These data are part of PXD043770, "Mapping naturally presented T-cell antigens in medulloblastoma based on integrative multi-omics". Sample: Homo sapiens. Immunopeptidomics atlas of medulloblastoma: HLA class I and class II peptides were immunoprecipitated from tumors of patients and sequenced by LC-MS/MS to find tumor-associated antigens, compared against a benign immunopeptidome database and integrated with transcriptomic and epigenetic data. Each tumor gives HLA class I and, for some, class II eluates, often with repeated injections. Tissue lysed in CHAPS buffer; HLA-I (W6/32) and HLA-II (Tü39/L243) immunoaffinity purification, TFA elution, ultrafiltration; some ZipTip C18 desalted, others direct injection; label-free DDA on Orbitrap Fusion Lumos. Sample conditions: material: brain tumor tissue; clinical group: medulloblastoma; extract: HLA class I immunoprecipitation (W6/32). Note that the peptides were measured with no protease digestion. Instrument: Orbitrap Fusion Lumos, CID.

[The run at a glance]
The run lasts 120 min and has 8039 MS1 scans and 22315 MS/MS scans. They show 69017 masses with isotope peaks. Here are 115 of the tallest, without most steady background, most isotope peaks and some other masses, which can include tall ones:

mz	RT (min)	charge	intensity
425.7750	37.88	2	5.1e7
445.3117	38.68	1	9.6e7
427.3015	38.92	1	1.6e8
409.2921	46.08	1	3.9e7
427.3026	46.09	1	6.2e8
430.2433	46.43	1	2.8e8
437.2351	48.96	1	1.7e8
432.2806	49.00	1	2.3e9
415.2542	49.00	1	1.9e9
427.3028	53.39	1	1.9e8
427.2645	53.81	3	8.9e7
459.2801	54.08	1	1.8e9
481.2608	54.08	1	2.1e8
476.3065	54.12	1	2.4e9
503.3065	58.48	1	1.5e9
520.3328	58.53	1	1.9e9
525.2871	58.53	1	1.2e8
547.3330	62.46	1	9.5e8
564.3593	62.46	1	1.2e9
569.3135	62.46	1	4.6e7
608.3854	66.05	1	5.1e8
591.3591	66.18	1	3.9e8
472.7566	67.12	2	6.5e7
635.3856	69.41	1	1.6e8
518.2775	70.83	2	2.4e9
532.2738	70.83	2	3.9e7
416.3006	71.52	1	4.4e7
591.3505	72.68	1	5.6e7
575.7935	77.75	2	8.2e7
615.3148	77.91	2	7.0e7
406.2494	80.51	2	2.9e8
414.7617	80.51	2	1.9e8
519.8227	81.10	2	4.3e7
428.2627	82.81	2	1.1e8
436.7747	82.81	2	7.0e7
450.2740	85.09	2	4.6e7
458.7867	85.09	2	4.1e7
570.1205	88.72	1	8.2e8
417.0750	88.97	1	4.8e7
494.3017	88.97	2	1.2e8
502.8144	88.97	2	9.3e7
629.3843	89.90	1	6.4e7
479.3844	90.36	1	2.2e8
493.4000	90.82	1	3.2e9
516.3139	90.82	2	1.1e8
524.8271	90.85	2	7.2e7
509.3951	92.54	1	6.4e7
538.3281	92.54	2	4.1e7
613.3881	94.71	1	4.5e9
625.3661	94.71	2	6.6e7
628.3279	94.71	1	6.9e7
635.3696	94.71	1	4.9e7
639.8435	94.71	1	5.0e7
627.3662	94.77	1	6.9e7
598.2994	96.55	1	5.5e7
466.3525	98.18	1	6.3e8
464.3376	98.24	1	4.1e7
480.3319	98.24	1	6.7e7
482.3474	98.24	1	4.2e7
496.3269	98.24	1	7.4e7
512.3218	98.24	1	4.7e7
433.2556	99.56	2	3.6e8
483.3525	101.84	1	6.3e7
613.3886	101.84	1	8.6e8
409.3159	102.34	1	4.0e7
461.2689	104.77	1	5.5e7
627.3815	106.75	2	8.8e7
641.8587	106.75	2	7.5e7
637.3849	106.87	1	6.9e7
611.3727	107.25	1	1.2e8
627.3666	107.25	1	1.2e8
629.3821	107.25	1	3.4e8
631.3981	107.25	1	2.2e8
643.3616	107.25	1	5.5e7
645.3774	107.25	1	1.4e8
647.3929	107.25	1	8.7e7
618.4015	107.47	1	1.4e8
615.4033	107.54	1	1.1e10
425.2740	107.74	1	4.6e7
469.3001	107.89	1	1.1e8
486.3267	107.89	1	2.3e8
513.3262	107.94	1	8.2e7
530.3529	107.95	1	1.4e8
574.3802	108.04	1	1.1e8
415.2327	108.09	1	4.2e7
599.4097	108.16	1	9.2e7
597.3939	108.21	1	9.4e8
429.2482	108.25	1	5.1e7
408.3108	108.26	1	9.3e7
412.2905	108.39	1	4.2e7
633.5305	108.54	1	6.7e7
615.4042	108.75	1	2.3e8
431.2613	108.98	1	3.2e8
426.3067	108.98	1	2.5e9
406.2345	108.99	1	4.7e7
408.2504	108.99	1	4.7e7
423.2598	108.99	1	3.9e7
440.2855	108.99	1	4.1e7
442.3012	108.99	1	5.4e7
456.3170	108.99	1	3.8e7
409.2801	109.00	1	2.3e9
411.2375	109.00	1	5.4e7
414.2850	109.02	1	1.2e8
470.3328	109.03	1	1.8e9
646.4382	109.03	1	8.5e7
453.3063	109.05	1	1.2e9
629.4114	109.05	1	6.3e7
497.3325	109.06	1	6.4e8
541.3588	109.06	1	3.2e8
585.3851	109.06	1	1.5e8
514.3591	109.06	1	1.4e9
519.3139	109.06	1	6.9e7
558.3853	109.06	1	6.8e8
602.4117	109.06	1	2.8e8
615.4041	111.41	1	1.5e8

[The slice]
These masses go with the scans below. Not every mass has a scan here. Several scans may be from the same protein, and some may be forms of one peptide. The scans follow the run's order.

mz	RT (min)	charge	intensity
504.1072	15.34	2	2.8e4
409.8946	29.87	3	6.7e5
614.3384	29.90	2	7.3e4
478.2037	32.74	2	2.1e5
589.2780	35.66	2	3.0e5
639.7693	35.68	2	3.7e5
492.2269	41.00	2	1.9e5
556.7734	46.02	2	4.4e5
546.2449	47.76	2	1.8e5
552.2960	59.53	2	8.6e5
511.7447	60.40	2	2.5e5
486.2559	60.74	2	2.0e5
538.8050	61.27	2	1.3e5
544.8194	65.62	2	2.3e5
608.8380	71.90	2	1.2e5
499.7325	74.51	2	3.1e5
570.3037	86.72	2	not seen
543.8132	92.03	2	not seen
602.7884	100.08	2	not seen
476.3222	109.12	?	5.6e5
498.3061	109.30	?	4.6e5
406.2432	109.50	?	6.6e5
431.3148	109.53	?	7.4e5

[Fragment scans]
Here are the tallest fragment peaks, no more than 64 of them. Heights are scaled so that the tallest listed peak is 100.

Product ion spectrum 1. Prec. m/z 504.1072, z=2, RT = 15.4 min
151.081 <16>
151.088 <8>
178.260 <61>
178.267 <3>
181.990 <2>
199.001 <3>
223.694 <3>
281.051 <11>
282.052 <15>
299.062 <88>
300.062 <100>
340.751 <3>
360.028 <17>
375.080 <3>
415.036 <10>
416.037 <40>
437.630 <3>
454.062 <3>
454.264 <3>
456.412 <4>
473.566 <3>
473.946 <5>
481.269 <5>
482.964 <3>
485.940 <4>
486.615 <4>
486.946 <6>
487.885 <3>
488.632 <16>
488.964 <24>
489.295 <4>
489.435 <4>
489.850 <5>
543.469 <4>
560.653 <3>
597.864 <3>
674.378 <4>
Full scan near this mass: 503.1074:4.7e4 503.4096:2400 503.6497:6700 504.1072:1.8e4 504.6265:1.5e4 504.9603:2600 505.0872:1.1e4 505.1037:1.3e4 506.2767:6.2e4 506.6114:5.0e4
First choice: unassigned

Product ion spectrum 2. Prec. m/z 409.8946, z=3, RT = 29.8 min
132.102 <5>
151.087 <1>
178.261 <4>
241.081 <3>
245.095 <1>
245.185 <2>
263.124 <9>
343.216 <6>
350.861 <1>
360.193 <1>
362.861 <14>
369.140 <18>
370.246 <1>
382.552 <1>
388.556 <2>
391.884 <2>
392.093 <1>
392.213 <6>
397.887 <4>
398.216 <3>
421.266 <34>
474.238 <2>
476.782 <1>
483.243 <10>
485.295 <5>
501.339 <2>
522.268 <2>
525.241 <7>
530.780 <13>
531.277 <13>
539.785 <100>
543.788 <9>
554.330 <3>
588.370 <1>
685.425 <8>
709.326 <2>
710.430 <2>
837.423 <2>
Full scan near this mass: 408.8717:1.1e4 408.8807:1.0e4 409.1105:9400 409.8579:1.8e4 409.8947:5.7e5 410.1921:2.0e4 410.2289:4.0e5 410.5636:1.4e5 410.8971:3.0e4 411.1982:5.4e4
First choice: EEQRPSKQLL, probability 99%
From: Nuclear receptor-interacting protein 1 (NRIP1, P48552)
Peak assignments: y1 = 132.102 | y2 = 245.185 | y4 = 501.339 | y5 = 588.370 | y6 = 685.425 | y6²⁺ = 343.216 | y7²⁺ = 421.266 | y8²⁺ = 485.295 | y8-NH3²⁺ = 476.782 | b2-H2O = 241.081 | b3-H2O = 369.140 | b4-H2O = 525.241 | b4-H2O²⁺ = 263.124 | b6-H2O = 709.326 | b7-H2O = 837.423 | b8-H2O²⁺ = 483.243 | b9-H2O²⁺ = 539.785 | int(KQL) = 370.246 | int(PSKQL) = 554.330

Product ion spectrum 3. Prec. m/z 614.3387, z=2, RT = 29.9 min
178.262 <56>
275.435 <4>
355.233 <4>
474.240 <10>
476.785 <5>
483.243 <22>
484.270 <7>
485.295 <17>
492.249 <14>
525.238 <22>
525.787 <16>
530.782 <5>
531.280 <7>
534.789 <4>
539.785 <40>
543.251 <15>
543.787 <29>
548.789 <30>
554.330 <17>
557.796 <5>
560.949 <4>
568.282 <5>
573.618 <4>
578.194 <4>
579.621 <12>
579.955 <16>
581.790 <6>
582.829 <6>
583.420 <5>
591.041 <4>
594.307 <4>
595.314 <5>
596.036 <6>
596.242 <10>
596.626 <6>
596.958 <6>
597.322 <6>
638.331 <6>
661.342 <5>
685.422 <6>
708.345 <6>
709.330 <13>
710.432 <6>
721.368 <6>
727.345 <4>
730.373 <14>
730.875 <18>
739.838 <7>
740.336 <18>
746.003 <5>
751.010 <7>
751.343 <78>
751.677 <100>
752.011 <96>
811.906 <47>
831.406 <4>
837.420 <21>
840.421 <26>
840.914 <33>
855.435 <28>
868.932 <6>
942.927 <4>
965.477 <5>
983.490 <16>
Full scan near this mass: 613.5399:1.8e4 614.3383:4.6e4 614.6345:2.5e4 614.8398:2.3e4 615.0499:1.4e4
First choice: EEQRPSKQLL, probability 99%
From: Nuclear receptor-interacting protein 1 (NRIP1, P48552)
Peak assignments: y6 = 685.422 | y8²⁺ = 485.295 | b4 = 543.251 | b7 = 855.435 | b8 = 983.490 | b8²⁺ = 492.249 | b9²⁺ = 548.789 | y3-H2O = 355.233 | y8-NH3²⁺ = 476.785 | b4-H2O = 525.238 | b6-H2O = 709.330 | b7-H2O = 837.420 | b8-H2O = 965.477 | b8-H2O²⁺ = 483.243 | b9-H2O²⁺ = 539.785 | int(PSKQL) = 554.330

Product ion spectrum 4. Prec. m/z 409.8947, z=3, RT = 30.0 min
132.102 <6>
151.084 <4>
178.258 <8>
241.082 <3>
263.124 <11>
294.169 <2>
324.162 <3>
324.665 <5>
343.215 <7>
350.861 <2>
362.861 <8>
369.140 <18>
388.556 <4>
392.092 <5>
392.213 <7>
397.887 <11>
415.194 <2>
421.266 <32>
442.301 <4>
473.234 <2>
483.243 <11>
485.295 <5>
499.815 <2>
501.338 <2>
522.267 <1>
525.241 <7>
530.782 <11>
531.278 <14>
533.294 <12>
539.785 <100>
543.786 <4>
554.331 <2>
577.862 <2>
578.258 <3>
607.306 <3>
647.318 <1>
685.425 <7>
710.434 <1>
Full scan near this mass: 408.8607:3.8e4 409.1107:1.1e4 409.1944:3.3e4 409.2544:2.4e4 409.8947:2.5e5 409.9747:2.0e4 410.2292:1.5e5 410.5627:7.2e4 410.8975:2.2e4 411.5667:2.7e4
Same precursor as scan 2 and at about the same time. Recurring here: that scan's y1, y4, y6, y6²⁺, y7²⁺ and y8²⁺.
First choice: EEQRPSKQLL, probability 99%
From: Nuclear receptor-interacting protein 1 (NRIP1, P48552)
Peak assignments: y1 = 132.102 | y4 = 501.338 | y6 = 685.425 | y6²⁺ = 343.215 | y7²⁺ = 421.266 | y8²⁺ = 485.295 | b2-H2O = 241.082 | b3-H2O = 369.140 | b4-H2O = 525.241 | b4-H2O²⁺ = 263.124 | b8-H2O²⁺ = 483.243 | b9-H2O²⁺ = 539.785 | int(PSKQL) = 554.331

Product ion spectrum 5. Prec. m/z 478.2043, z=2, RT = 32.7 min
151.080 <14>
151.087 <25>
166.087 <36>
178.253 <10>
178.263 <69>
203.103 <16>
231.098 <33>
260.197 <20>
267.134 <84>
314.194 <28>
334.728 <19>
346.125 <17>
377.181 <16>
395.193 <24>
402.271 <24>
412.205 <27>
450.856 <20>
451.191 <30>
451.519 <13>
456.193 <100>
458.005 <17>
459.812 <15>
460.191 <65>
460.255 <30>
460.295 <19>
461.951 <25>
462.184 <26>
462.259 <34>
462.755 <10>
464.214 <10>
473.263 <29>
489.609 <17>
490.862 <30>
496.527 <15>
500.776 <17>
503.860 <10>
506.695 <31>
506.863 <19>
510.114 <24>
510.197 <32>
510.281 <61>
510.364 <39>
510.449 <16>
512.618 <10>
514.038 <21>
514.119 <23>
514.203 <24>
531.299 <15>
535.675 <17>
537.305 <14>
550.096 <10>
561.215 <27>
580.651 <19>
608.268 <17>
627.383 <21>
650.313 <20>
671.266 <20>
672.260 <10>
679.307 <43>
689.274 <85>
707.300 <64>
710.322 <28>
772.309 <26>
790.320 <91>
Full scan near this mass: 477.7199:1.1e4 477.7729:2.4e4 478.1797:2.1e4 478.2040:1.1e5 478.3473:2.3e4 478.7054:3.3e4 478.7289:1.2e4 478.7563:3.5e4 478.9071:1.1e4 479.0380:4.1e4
First choice: TEDQSGATF, probability 99%
From: Sodium/potassium-transporting ATPase subunit alpha-2 (ATP1A2, P50993)
Peak assignments: y1 = 166.087 | y2 = 267.134 | y4 = 395.193 | b2 = 231.098 | b3 = 346.125 | b5 = 561.215 | b7 = 689.274 | b8 = 790.320 | y4-H2O = 377.181 | y5-H2O = 464.214 | y7-H2O = 707.300 | b7-H2O = 671.266 | b8-H2O = 772.309 | a2 = 203.103

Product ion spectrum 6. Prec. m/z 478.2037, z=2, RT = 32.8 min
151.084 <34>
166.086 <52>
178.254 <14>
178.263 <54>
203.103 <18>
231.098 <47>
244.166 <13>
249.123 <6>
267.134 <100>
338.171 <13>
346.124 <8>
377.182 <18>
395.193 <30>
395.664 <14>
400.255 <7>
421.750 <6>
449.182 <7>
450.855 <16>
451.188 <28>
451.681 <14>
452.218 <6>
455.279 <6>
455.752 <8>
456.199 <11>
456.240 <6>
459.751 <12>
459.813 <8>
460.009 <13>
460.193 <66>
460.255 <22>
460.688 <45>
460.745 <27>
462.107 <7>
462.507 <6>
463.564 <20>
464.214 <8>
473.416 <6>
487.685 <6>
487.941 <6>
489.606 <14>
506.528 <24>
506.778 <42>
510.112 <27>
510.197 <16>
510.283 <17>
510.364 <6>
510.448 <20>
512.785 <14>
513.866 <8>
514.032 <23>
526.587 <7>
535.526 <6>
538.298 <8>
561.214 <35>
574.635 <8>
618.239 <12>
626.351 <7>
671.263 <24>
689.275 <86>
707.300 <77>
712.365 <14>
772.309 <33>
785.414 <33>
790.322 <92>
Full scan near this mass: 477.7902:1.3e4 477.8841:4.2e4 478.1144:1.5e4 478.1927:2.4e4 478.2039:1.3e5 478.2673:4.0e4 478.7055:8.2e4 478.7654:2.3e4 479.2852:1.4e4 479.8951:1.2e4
Same precursor as scan 5 and at about the same time. The peaks in common include scan 5's b2, b3, b5, b7, b8, y1, y2 and y4.
First choice: TEDQSGATF, probability 99%
From: Sodium/potassium-transporting ATPase subunit alpha-2 (ATP1A2, P50993)
Peak assignments: y1 = 166.086 | y2 = 267.134 | y3 = 338.171 | y4 = 395.193 | b2 = 231.098 | b3 = 346.124 | b5 = 561.214 | b6 = 618.239 | b7 = 689.275 | b8 = 790.322 | y2-H2O = 249.123 | y4-H2O = 377.182 | y5-H2O = 464.214 | y7-H2O = 707.300 | b7-H2O = 671.263 | b8-H2O = 772.309 | a2 = 203.103

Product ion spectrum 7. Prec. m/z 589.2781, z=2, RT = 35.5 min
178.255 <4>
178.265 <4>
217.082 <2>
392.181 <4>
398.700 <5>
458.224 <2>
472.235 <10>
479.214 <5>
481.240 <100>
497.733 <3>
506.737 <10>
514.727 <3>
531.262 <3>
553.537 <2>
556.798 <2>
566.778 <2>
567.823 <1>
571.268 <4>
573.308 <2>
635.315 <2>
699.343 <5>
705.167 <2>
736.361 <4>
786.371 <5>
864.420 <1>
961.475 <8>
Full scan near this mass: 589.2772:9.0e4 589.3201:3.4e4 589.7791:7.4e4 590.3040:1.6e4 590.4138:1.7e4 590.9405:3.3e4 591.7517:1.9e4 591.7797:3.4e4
First choice: SEPQTRSPEF, probability 99%
From: Sodium/potassium-transporting ATPase subunit alpha-2 (ATP1A2, P50993)
Peak assignments: y3 = 392.181 | y4 = 479.214 | y5 = 635.315 | y6 = 736.361 | y7 = 864.420 | y8 = 961.475 | y8²⁺ = 481.240 | b2 = 217.082 | b6 = 699.343 | b7 = 786.371 | b9²⁺ = 506.737 | y8-H2O²⁺ = 472.235 | b9-H2O²⁺ = 497.733

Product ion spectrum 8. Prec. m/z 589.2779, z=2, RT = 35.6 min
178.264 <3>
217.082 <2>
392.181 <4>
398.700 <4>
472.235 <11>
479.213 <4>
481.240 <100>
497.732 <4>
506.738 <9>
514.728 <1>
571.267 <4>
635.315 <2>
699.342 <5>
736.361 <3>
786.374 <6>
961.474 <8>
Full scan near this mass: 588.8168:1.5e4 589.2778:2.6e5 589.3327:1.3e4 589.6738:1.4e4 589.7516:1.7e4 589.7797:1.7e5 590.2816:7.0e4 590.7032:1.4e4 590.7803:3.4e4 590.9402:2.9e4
The same precursor as scan 7 and at about the same time. Shared peaks include scan 7's b7, b9²⁺, y3, y4, y5, y6, y8 and y8²⁺.
First choice: SEPQTRSPEF, probability 99%
From: Sodium/potassium-transporting ATPase subunit alpha-2 (ATP1A2, P50993)
Peak assignments: y3 = 392.181 | y4 = 479.213 | y5 = 635.315 | y6 = 736.361 | y8 = 961.474 | y8²⁺ = 481.240 | b2 = 217.082 | b6 = 699.342 | b7 = 786.374 | b9²⁺ = 506.738 | y8-H2O²⁺ = 472.235 | b9-H2O²⁺ = 497.732

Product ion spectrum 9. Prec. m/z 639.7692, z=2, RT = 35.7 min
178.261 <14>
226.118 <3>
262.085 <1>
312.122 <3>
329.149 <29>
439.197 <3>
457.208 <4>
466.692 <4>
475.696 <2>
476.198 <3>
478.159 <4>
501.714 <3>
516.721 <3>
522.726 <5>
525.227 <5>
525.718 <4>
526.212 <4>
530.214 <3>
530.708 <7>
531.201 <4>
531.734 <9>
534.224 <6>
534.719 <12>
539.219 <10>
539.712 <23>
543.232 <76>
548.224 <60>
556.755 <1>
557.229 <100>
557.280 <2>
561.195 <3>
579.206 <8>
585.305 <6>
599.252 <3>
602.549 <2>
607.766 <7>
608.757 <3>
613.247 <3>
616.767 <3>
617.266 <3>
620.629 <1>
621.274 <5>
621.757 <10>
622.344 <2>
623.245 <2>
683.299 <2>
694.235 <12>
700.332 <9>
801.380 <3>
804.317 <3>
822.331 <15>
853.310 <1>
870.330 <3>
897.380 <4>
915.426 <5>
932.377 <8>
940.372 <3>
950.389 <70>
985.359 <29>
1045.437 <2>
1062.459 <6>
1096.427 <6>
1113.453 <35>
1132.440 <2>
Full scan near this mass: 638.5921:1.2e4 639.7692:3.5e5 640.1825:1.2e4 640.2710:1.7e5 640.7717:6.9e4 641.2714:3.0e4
First choice: SEM(+15.99)NTDKQYF, probability 99%
From: 60S ribosomal export protein NMD3 (NMD3, Q96D46)
Peak assignments: y2 = 329.149 | y3 = 457.208 | y4 = 585.305 | y5 = 700.332 | y6 = 801.380 | y7 = 915.426 | y8 = 1062.459 | y8²⁺ = 531.734 | b4 = 478.159 | b5 = 579.206 | b6 = 694.235 | b7 = 822.331 | b8 = 950.389 | b8²⁺ = 475.696 | b9 = 1113.453 | b9²⁺ = 557.229 | y3-H2O = 439.197 | y5-NH3 = 683.299 | y8-NH3 = 1045.437 | y8-H2O²⁺ = 522.726 | b5-H2O = 561.195 | b7-H2O = 804.317 | b8-H2O = 932.377 | b8-H2O²⁺ = 466.692 | b9-NH3 = 1096.427 | b9-H2O²⁺ = 548.224 | int(M(+15.99)N) = 262.085

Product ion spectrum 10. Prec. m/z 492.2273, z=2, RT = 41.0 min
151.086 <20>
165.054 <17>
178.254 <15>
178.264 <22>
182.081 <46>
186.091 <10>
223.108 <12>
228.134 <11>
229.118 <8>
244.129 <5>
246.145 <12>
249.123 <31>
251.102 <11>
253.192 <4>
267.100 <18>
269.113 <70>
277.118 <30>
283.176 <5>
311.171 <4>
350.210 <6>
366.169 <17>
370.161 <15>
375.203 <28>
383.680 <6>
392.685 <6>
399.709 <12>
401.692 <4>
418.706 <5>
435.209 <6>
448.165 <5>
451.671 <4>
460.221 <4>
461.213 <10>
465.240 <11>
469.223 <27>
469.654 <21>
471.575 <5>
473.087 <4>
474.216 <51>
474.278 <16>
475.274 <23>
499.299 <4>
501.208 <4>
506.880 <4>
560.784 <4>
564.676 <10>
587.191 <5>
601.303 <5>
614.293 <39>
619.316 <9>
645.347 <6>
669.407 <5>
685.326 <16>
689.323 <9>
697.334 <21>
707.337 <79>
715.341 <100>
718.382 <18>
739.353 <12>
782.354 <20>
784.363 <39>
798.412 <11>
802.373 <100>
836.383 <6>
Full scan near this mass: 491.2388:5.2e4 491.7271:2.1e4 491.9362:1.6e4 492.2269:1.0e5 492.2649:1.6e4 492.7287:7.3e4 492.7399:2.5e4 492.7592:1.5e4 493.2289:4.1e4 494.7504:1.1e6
First choice: FESHITSY, probability 99%
From: Eukaryotic translation initiation factor 3 subunit C-like protein (EIF3CL, B5ME19) (or a close relative)
Peak assignments: y1 = 182.081 | y2 = 269.113 | y3 = 370.161 | y6 = 707.337 | y7 = 836.383 | b2 = 277.118 | b4 = 501.208 | b5 = 614.293 | b6 = 715.341 | b7 = 802.373 | b7²⁺ = 401.692 | y2-H2O = 251.102 | y6-H2O = 689.323 | b6-H2O = 697.334 | b7-H2O = 784.363 | b7-H2O²⁺ = 392.685 | a2 = 249.123

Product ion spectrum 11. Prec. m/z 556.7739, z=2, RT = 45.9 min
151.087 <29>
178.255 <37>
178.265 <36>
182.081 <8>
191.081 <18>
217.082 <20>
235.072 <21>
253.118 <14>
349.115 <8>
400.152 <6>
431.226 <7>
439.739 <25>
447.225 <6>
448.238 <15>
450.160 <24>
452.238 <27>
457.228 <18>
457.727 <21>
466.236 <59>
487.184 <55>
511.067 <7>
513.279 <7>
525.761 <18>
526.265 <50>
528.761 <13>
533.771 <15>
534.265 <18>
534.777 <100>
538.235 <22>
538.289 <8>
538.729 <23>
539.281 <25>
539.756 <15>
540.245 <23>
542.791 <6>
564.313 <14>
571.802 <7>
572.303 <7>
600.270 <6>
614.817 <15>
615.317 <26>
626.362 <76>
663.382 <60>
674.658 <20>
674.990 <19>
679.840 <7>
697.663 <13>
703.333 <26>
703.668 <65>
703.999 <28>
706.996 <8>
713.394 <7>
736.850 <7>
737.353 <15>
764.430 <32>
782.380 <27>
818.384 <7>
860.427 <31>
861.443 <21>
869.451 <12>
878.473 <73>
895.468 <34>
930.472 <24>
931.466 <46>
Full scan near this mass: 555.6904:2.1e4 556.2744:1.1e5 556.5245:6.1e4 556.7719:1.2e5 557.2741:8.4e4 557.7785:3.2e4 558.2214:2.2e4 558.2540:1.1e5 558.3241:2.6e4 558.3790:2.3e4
First choice: NERLISM(+15.99)AY, probability 99%
From: Sodium/potassium-transporting ATPase subunit alpha-2 (ATP1A2, P50993) (or a close relative)
Peak assignments: y1 = 182.081 | y2 = 253.118 | y3 = 400.152 | y4 = 487.184 | y5 = 600.270 | y7 = 869.451 | b4 = 513.279 | b5 = 626.362 | b6 = 713.394 | b7 = 860.427 | b8 = 931.466 | b8²⁺ = 466.236 | b8-H2O²⁺ = 457.228 | b8-NH3²⁺ = 457.727

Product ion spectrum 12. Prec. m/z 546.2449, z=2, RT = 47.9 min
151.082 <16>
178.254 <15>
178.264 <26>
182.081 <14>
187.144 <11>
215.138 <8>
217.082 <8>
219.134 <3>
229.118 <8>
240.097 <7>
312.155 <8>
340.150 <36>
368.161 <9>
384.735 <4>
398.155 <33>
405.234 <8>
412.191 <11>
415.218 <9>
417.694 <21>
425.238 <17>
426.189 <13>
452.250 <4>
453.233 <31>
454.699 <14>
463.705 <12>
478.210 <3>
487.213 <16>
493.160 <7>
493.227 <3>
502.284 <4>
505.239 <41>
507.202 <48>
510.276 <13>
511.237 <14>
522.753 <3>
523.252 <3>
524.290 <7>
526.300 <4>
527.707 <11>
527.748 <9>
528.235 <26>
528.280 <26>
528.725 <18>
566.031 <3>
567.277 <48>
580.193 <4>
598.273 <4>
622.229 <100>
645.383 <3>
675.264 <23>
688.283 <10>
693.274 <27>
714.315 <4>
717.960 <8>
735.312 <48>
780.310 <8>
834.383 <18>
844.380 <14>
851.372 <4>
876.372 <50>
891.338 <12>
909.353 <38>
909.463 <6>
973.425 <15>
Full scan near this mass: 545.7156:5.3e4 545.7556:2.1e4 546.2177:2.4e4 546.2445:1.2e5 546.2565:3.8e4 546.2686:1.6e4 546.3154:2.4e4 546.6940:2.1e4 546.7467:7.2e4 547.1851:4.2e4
First choice: QEVLDM(+15.99)HGF, probability 99%
From: Protein PML (PML, P29590)
Peak assignments: y4 = 507.202 | y5 = 622.229 | y6 = 735.312 | y6²⁺ = 368.161 | y7 = 834.383 | y7²⁺ = 417.694 | b8²⁺ = 463.705 | b2-H2O = 240.097 | b3-NH3 = 340.150 | b4-H2O = 452.250 | b4-NH3 = 453.233 | b5-H2O = 567.277 | b6-H2O = 714.315 | b7-H2O = 851.372 | b7-H2O²⁺ = 426.189 | b8-H2O²⁺ = 454.699
Apparently also in the isolation window: DEM(+15.99)TSLSEY (2+, m/z 545.72): y1 = 182.081 | y3 = 398.155 | b4 = 493.160 | y4 = 511.237 | b5 = 580.193 | y5 = 598.273 | b6 = 693.274 | b7 = 780.310 | b8 = 909.353

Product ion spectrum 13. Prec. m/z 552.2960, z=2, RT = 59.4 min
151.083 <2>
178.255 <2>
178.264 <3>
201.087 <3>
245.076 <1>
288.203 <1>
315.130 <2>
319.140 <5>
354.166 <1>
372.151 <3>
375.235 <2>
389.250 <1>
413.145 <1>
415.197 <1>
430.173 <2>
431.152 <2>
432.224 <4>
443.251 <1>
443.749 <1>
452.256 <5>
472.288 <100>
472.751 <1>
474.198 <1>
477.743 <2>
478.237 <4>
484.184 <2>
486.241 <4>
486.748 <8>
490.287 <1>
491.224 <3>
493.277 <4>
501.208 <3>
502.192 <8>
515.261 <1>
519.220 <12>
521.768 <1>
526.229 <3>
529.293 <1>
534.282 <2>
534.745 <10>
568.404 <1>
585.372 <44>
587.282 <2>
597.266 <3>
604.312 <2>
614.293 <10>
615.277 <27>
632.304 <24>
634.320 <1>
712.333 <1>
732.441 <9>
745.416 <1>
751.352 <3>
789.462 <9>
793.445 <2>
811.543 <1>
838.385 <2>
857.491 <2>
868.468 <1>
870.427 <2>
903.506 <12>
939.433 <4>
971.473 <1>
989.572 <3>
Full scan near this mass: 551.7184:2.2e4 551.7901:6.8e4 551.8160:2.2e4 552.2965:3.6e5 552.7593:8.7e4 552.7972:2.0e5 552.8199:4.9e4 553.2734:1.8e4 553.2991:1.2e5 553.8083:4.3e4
First choice: AENGFLPSRL, probability 99%
From: Sodium/potassium-transporting ATPase subunit alpha-2 (ATP1A2, P50993)
Peak assignments: y2 = 288.203 | y3 = 375.235 | y4 = 472.288 | y5 = 585.372 | y6 = 732.441 | y7 = 789.462 | y8 = 903.506 | y8²⁺ = 452.256 | b2 = 201.087 | b3 = 315.130 | b4 = 372.151 | b5 = 519.220 | b6 = 632.304 | b9²⁺ = 486.748 | y8-H2O²⁺ = 443.251 | b5-H2O = 501.208 | b5-NH3 = 502.192 | b6-H2O = 614.293 | b6-NH3 = 615.277 | b7-NH3 = 712.333 | b9-H2O²⁺ = 477.743 | b9-NH3²⁺ = 478.237 | a5 = 491.224 | a6 = 604.312 | int(NGF) = 319.140 | int(NGFL) = 432.224 | y8-H2O²⁺+i = 443.749

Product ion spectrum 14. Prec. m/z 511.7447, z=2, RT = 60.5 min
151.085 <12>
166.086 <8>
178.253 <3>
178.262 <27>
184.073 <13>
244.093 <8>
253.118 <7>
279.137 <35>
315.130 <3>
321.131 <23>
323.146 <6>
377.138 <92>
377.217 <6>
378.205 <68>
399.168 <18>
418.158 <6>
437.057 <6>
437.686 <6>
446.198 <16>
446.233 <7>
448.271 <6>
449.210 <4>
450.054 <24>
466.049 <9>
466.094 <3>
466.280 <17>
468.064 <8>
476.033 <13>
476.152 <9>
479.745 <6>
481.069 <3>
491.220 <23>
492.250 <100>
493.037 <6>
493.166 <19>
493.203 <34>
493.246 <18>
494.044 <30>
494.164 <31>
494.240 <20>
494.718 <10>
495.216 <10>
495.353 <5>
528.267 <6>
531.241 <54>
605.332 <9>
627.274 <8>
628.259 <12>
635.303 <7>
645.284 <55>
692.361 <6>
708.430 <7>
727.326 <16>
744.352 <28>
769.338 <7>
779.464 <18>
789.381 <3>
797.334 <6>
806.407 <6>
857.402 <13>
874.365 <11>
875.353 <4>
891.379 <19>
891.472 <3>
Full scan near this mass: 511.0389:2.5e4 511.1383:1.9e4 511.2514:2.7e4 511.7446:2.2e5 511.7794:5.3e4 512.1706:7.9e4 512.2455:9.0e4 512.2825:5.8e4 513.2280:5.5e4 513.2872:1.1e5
First choice: SENSLNVM(+15.99)L, probability 99%
From: Histone chaperone ASF1A (ASF1A, Q9Y294)
Peak assignments: y2 = 279.137 | y3 = 378.205 | y4 = 492.250 | y5 = 605.332 | y6 = 692.361 | y7 = 806.407 | b4 = 418.158 | b5 = 531.241 | b6 = 645.284 | b7 = 744.352 | b8 = 891.379 | y7-NH3 = 789.381 | b6-H2O = 627.274 | b6-NH3 = 628.259 | b7-NH3 = 727.326 | b8-NH3 = 874.365 | precursor-CH4SO²⁺ = 479.745 | int(EN) = 244.093

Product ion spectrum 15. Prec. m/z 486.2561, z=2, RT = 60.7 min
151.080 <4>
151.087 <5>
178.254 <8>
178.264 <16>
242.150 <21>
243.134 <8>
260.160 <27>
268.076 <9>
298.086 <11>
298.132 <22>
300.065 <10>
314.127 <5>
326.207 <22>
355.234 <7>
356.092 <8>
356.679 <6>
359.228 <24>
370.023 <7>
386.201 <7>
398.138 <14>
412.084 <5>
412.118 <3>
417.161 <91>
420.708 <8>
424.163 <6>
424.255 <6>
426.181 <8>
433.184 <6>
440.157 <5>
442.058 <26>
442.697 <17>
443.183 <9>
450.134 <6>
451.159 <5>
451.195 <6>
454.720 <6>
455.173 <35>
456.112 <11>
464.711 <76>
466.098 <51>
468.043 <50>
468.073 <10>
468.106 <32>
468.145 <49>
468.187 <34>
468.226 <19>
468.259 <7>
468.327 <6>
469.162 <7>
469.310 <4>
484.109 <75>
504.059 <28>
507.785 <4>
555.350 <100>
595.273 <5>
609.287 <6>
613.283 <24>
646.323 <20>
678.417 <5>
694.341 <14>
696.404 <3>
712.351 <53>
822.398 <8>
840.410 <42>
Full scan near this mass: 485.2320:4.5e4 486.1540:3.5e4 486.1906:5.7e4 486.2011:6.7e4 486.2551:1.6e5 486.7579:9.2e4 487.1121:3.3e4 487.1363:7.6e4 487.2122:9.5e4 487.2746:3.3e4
First choice: AEDTPVVQL, probability 99%
From: Transforming acidic coiled-coil-containing protein 3 (TACC3, Q9Y6A5)
Peak assignments: y2 = 260.160 | y3 = 359.228 | y5 = 555.350 | b4 = 417.161 | b6 = 613.283 | b7 = 712.351 | b8 = 840.410 | y2-H2O = 242.150 | y2-NH3 = 243.134 | b6-H2O = 595.273 | b7-H2O = 694.341 | b8-H2O = 822.398 | int(PVVQ) = 424.255

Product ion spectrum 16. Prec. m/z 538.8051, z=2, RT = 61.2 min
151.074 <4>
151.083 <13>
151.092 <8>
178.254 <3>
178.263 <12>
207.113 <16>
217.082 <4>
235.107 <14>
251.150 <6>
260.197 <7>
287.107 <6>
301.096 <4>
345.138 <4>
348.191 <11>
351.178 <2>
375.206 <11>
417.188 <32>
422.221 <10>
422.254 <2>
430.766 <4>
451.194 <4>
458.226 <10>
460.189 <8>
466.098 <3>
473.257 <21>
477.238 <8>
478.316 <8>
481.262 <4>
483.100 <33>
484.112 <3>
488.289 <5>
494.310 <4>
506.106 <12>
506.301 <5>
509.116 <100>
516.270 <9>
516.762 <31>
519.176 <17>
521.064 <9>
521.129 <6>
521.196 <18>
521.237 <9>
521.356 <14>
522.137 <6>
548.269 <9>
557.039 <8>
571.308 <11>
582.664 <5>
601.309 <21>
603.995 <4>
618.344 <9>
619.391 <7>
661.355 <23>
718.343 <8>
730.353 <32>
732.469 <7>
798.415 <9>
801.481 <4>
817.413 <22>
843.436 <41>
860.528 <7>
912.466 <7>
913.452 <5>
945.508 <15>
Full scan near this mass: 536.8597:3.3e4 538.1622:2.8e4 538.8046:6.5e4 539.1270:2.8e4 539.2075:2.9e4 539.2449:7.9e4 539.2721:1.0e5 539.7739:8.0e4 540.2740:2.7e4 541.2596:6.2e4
First choice: SEQILM(+15.99)VKI, probability 99%
From: Nuclear receptor-interacting protein 1 (NRIP1, P48552)
Peak assignments: y2 = 260.197 | y4 = 506.301 | y6 = 732.469 | y7 = 860.528 | y7²⁺ = 430.766 | b2 = 217.082 | b3 = 345.138 | b4 = 458.226 | b5 = 571.308 | b6 = 718.343 | b7 = 817.413 | b8 = 945.508 | b8²⁺ = 473.257 | y4-H2O = 488.289 | y7-NH3²⁺ = 422.254
Apparently also in the isolation window: AYLEAIHNF (2+, m/z 539.27): b2 = 235.107 | b3 = 348.191 | y3 = 417.188 | b4 = 477.238 | b5 = 548.269 | y5 = 601.309 | b6 = 661.355 | y6 = 730.353 | b7 = 798.415 | y7 = 843.436

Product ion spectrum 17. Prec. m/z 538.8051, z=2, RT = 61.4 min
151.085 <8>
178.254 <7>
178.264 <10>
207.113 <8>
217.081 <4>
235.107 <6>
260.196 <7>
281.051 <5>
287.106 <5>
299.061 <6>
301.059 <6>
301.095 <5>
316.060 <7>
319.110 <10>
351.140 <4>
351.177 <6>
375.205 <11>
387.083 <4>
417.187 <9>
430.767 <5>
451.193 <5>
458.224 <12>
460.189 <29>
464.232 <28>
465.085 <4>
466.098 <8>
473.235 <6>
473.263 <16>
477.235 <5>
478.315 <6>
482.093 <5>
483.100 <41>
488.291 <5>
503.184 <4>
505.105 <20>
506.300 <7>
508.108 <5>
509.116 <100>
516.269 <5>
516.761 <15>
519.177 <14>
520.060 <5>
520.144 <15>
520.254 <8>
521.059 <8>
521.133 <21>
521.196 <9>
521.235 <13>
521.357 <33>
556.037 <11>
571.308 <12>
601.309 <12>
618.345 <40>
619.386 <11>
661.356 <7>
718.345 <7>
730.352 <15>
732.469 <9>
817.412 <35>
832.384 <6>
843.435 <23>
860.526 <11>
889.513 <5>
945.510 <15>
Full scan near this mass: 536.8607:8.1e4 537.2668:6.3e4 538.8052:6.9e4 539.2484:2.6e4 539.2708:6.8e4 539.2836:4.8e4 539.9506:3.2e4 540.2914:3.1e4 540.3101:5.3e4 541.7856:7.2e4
Same precursor as scan 16 and at about the same time. Recurring here: scan 16's b6, b7, b8, y2, y4, y6, y7 and y7²⁺.
First choice: SEQILM(+15.99)VKI, probability 99%
From: Nuclear receptor-interacting protein 1 (NRIP1, P48552)
Peak assignments: y2 = 260.196 | y4 = 506.300 | y5 = 619.386 | y6 = 732.469 | y7 = 860.526 | y7²⁺ = 430.767 | b2 = 217.081 | b4 = 458.224 | b5 = 571.308 | b6 = 718.345 | b7 = 817.412 | b8 = 945.510 | y4-H2O = 488.291
Apparently also in the isolation window: AYLEAIHNF (2+, m/z 539.27): b2 = 235.107 | y3 = 417.187 | b4 = 477.235 | y5 = 601.309 | b6 = 661.356 | y6 = 730.352 | y7 = 843.435

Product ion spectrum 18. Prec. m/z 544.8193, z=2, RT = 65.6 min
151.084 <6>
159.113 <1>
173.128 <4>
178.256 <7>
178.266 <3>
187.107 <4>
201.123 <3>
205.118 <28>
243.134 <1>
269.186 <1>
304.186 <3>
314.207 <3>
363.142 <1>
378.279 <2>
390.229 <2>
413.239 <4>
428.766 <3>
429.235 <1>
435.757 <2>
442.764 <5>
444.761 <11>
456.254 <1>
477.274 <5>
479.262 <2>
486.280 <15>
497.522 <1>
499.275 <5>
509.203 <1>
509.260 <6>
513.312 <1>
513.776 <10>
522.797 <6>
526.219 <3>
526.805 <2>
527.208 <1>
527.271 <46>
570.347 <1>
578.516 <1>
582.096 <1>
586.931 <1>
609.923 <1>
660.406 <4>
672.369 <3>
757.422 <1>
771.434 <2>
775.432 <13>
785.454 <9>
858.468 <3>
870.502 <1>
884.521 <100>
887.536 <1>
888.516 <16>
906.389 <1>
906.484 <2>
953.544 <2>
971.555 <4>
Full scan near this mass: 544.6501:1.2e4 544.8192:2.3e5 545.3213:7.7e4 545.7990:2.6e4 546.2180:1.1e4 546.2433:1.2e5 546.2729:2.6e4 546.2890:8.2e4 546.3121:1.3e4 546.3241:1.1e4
First choice: SLIDSRLVSV, probability 99%
From: Left-right determination factor 1 (LEFTY1, O75610) (or a close relative)
Peak assignments: y2 = 205.118 | y3 = 304.186 | y6 = 660.406 | y7 = 775.432 | y8 = 888.516 | y8²⁺ = 444.761 | b2 = 201.123 | b3 = 314.207 | b4 = 429.235 | b6 = 672.369 | b7 = 785.454 | b8 = 884.521 | b8²⁺ = 442.764 | b9 = 971.555 | b9²⁺ = 486.280 | y2-H2O = 187.107 | y7-H2O = 757.422 | y8-H2O = 870.502 | y8-H2O²⁺ = 435.757 | b9-H2O = 953.544 | b9-H2O²⁺ = 477.274 | a2 = 173.128

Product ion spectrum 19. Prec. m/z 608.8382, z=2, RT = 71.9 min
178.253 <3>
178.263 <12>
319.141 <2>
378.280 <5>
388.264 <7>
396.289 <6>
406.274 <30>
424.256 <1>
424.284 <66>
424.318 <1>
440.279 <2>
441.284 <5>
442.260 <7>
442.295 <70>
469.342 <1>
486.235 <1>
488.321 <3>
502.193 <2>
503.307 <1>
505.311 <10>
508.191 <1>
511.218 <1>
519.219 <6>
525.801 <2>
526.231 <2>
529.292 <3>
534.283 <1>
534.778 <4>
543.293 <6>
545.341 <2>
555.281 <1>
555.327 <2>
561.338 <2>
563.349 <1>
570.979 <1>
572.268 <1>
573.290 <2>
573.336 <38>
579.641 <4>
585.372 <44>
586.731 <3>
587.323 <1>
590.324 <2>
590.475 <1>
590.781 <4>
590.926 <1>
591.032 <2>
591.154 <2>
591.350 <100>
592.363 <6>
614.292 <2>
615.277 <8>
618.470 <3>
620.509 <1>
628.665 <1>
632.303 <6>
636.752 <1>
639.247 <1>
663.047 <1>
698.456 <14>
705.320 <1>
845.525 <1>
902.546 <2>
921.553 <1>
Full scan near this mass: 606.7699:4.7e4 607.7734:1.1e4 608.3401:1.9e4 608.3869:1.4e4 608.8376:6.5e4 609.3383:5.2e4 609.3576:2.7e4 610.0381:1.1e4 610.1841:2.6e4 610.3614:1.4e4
Compared with scan 13, the neutral mass is about 113.08 Da heavier. Recurring here: that scan's b5 and b6. Moved by the same mass, divided by the ion's charge: that scan's b9²⁺ to 543.293 (b10²⁺ here), y3 to 488.321 (y4 here), y4 to 585.372 (y5 here), y5 to 698.456 (y6 here), y6 to 845.525 (y7 here).
First choice: AENGFLPSRLL, probability 99%
From: Sodium/potassium-transporting ATPase subunit alpha-2 (ATP1A2, P50993)
Peak assignments: y4 = 488.321 | y5 = 585.372 | y6 = 698.456 | y7 = 845.525 | y8 = 902.546 | b5 = 519.219 | b6 = 632.303 | b10²⁺ = 543.293 | b5-NH3 = 502.193 | b6-H2O = 614.292 | b6-NH3 = 615.277 | b10-H2O²⁺ = 534.283 | b10-NH3²⁺ = 534.778

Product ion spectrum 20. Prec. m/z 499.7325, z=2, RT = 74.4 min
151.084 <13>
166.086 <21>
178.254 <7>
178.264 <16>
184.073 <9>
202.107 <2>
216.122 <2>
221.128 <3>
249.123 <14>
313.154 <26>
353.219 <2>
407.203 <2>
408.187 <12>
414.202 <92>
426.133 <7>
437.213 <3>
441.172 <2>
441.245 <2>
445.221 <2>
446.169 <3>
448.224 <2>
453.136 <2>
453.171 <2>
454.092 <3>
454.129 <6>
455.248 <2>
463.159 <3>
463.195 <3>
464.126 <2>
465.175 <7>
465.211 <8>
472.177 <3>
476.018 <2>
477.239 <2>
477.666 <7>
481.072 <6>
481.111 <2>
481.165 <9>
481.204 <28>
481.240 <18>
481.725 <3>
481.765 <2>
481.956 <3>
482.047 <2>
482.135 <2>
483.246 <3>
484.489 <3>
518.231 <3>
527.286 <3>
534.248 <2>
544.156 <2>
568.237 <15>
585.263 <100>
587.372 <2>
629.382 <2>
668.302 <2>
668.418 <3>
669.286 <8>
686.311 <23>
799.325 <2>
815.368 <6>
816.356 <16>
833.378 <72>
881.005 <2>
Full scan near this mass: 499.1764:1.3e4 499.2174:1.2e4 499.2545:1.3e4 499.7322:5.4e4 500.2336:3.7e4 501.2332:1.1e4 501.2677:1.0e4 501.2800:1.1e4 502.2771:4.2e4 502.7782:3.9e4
First choice: NENGGITFF, probability 99%
From: Retinoblastoma-like protein 2 (RBL2, Q08999)
Peak assignments: y1 = 166.086 | y2 = 313.154 | y3 = 414.202 | y4 = 527.286 | b5 = 472.177 | b6 = 585.263 | b7 = 686.311 | b8 = 833.378 | b6-NH3 = 568.237 | b7-H2O = 668.302 | b7-NH3 = 669.286 | b8-H2O = 815.368 | b8-NH3 = 816.356 | int(TF-CO) = 221.128 | int(TF) = 249.123

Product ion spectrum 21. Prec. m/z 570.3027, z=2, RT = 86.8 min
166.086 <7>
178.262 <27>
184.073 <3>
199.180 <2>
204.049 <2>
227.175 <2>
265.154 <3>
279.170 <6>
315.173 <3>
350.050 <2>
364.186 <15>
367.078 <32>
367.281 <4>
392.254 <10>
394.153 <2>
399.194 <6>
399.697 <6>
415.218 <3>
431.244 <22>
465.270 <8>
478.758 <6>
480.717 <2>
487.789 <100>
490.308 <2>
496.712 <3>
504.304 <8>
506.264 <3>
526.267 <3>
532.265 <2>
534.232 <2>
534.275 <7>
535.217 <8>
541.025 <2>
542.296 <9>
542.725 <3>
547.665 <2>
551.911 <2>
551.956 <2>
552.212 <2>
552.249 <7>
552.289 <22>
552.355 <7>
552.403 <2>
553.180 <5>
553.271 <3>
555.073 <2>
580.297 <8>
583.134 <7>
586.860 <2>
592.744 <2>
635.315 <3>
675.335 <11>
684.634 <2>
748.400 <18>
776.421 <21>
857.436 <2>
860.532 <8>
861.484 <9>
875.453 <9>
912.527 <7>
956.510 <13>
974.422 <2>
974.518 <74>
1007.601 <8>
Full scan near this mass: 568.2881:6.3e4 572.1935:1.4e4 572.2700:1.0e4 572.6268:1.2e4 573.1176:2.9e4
First choice: VYTPVDSLVF, probability 99%
From: Lysine-specific demethylase 2B (KDM2B, Q8NHM5)
Peak assignments: y1 = 166.086 | y2 = 265.154 | y4 = 465.270 | y5 = 580.297 | y7 = 776.421 | b3 = 364.186 | b6 = 675.335 | b8 = 875.453 | b9 = 974.518 | b5-H2O = 542.296 | b8-H2O = 857.436 | b9-H2O = 956.510 | int(VDSL) = 415.218

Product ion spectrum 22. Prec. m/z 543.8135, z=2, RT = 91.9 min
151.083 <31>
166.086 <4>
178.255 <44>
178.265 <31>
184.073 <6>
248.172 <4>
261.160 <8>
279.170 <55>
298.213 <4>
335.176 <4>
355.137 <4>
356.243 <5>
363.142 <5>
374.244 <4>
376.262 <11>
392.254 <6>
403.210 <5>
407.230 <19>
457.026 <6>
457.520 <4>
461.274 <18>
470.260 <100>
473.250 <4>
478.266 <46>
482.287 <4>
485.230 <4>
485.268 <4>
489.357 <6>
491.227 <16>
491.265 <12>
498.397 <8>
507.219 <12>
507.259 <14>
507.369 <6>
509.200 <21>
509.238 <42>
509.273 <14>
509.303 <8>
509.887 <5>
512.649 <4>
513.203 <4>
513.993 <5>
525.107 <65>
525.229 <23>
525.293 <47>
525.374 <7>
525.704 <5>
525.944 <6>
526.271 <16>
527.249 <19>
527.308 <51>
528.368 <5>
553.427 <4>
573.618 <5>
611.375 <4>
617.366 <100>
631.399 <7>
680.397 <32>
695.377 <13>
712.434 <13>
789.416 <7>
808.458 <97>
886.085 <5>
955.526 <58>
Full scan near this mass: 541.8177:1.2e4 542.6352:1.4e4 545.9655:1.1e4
First choice: AILGDPQIFL, probability 99%
From: ABC-type organic anion transporter ABCA8 (ABCA8, O94911)
Peak assignments: y2 = 279.170 | y3 = 392.254 | y5 = 617.366 | y7 = 789.416 | b3 = 298.213 | b5 = 470.260 | b7 = 695.377 | b8 = 808.458 | b9 = 955.526 | y2-H2O = 261.160 | y3-H2O = 374.244

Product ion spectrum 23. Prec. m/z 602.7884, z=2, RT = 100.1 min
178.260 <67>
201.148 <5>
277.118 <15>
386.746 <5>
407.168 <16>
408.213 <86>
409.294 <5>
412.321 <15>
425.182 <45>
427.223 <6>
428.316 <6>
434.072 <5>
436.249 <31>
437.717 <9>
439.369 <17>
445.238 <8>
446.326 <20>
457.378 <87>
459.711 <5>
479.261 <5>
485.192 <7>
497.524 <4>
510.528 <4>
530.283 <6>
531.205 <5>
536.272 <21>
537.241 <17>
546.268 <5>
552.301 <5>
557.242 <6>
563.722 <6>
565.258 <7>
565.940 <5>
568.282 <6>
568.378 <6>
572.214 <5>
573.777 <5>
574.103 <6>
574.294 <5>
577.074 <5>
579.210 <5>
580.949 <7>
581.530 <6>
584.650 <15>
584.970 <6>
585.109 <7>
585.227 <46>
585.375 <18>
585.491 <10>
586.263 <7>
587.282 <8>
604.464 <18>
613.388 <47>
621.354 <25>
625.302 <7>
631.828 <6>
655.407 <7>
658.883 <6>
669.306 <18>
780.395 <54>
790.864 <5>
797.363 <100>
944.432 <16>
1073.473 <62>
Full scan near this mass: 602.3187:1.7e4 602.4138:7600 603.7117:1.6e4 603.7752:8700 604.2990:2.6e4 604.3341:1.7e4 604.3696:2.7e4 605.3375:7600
First choice: FYNPFQFEI, probability 99%
From: Histone chaperone ASF1A (ASF1A, Q9Y294)
Peak assignments: y3 = 408.213 | y4 = 536.272 | y6 = 780.395 | b3 = 425.182 | b5 = 669.306 | b6 = 797.363 | b7 = 944.432 | b8 = 1073.473 | b3-H2O = 407.168

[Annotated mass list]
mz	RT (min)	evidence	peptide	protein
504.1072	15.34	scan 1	not assigned	-
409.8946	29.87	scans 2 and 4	EEQRPSKQLL	NRIP1
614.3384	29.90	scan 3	EEQRPSKQLL	NRIP1
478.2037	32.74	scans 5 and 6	TEDQSGATF	ATP1A2
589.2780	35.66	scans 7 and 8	SEPQTRSPEF	ATP1A2
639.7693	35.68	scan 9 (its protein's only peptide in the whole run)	SEM(+15.99)NTDKQYF	NMD3 (rests on one peptide)
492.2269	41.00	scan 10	FESHITSY	EIF3CL (or a close relative)
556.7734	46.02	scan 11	NERLISM(+15.99)AY	ATP1A2 (or a close relative)
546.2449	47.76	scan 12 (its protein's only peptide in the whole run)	QEVLDM(+15.99)HGF	PML (rests on one peptide)
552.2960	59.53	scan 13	AENGFLPSRL	ATP1A2
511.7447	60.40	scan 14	SENSLNVM(+15.99)L	ASF1A
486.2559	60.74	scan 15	AEDTPVVQL	TACC3
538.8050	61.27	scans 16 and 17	SEQILM(+15.99)VKI	NRIP1
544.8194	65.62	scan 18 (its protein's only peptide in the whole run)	SLIDSRLVSV	LEFTY1 (or a close relative) (rests on one peptide)
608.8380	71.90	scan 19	AENGFLPSRLL	ATP1A2
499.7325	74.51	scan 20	NENGGITFF	RBL2
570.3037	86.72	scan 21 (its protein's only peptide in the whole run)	VYTPVDSLVF	KDM2B (rests on one peptide)
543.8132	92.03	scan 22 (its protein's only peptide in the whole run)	AILGDPQIFL	ABCA8 (rests on one peptide)
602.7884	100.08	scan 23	FYNPFQFEI	ASF1A
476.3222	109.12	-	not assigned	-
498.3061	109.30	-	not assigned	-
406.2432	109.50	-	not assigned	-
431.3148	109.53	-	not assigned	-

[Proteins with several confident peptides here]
- Scans 2, 3, 4, 16 and 17: 2 peptides of Nuclear receptor-interacting protein 1 (NRIP1, P48552). These scans cover residues 646-655 and 747-755 of its 1158 residues.
- Scans 5, 6, 7, 8, 11, 13 and 19: 5 peptides of Sodium/potassium-transporting ATPase subunit alpha-2 (ATP1A2, P50993). These scans cover residues 220-229, 401-409, 843-851 and 871-881 of its 1020 residues. 1 of the peptides could also come from a close relative.
- Scans 14 and 23: 2 peptides of Histone chaperone ASF1A (ASF1A, Q9Y294). These scans cover residues 18-26 and 189-197 of its 204 residues.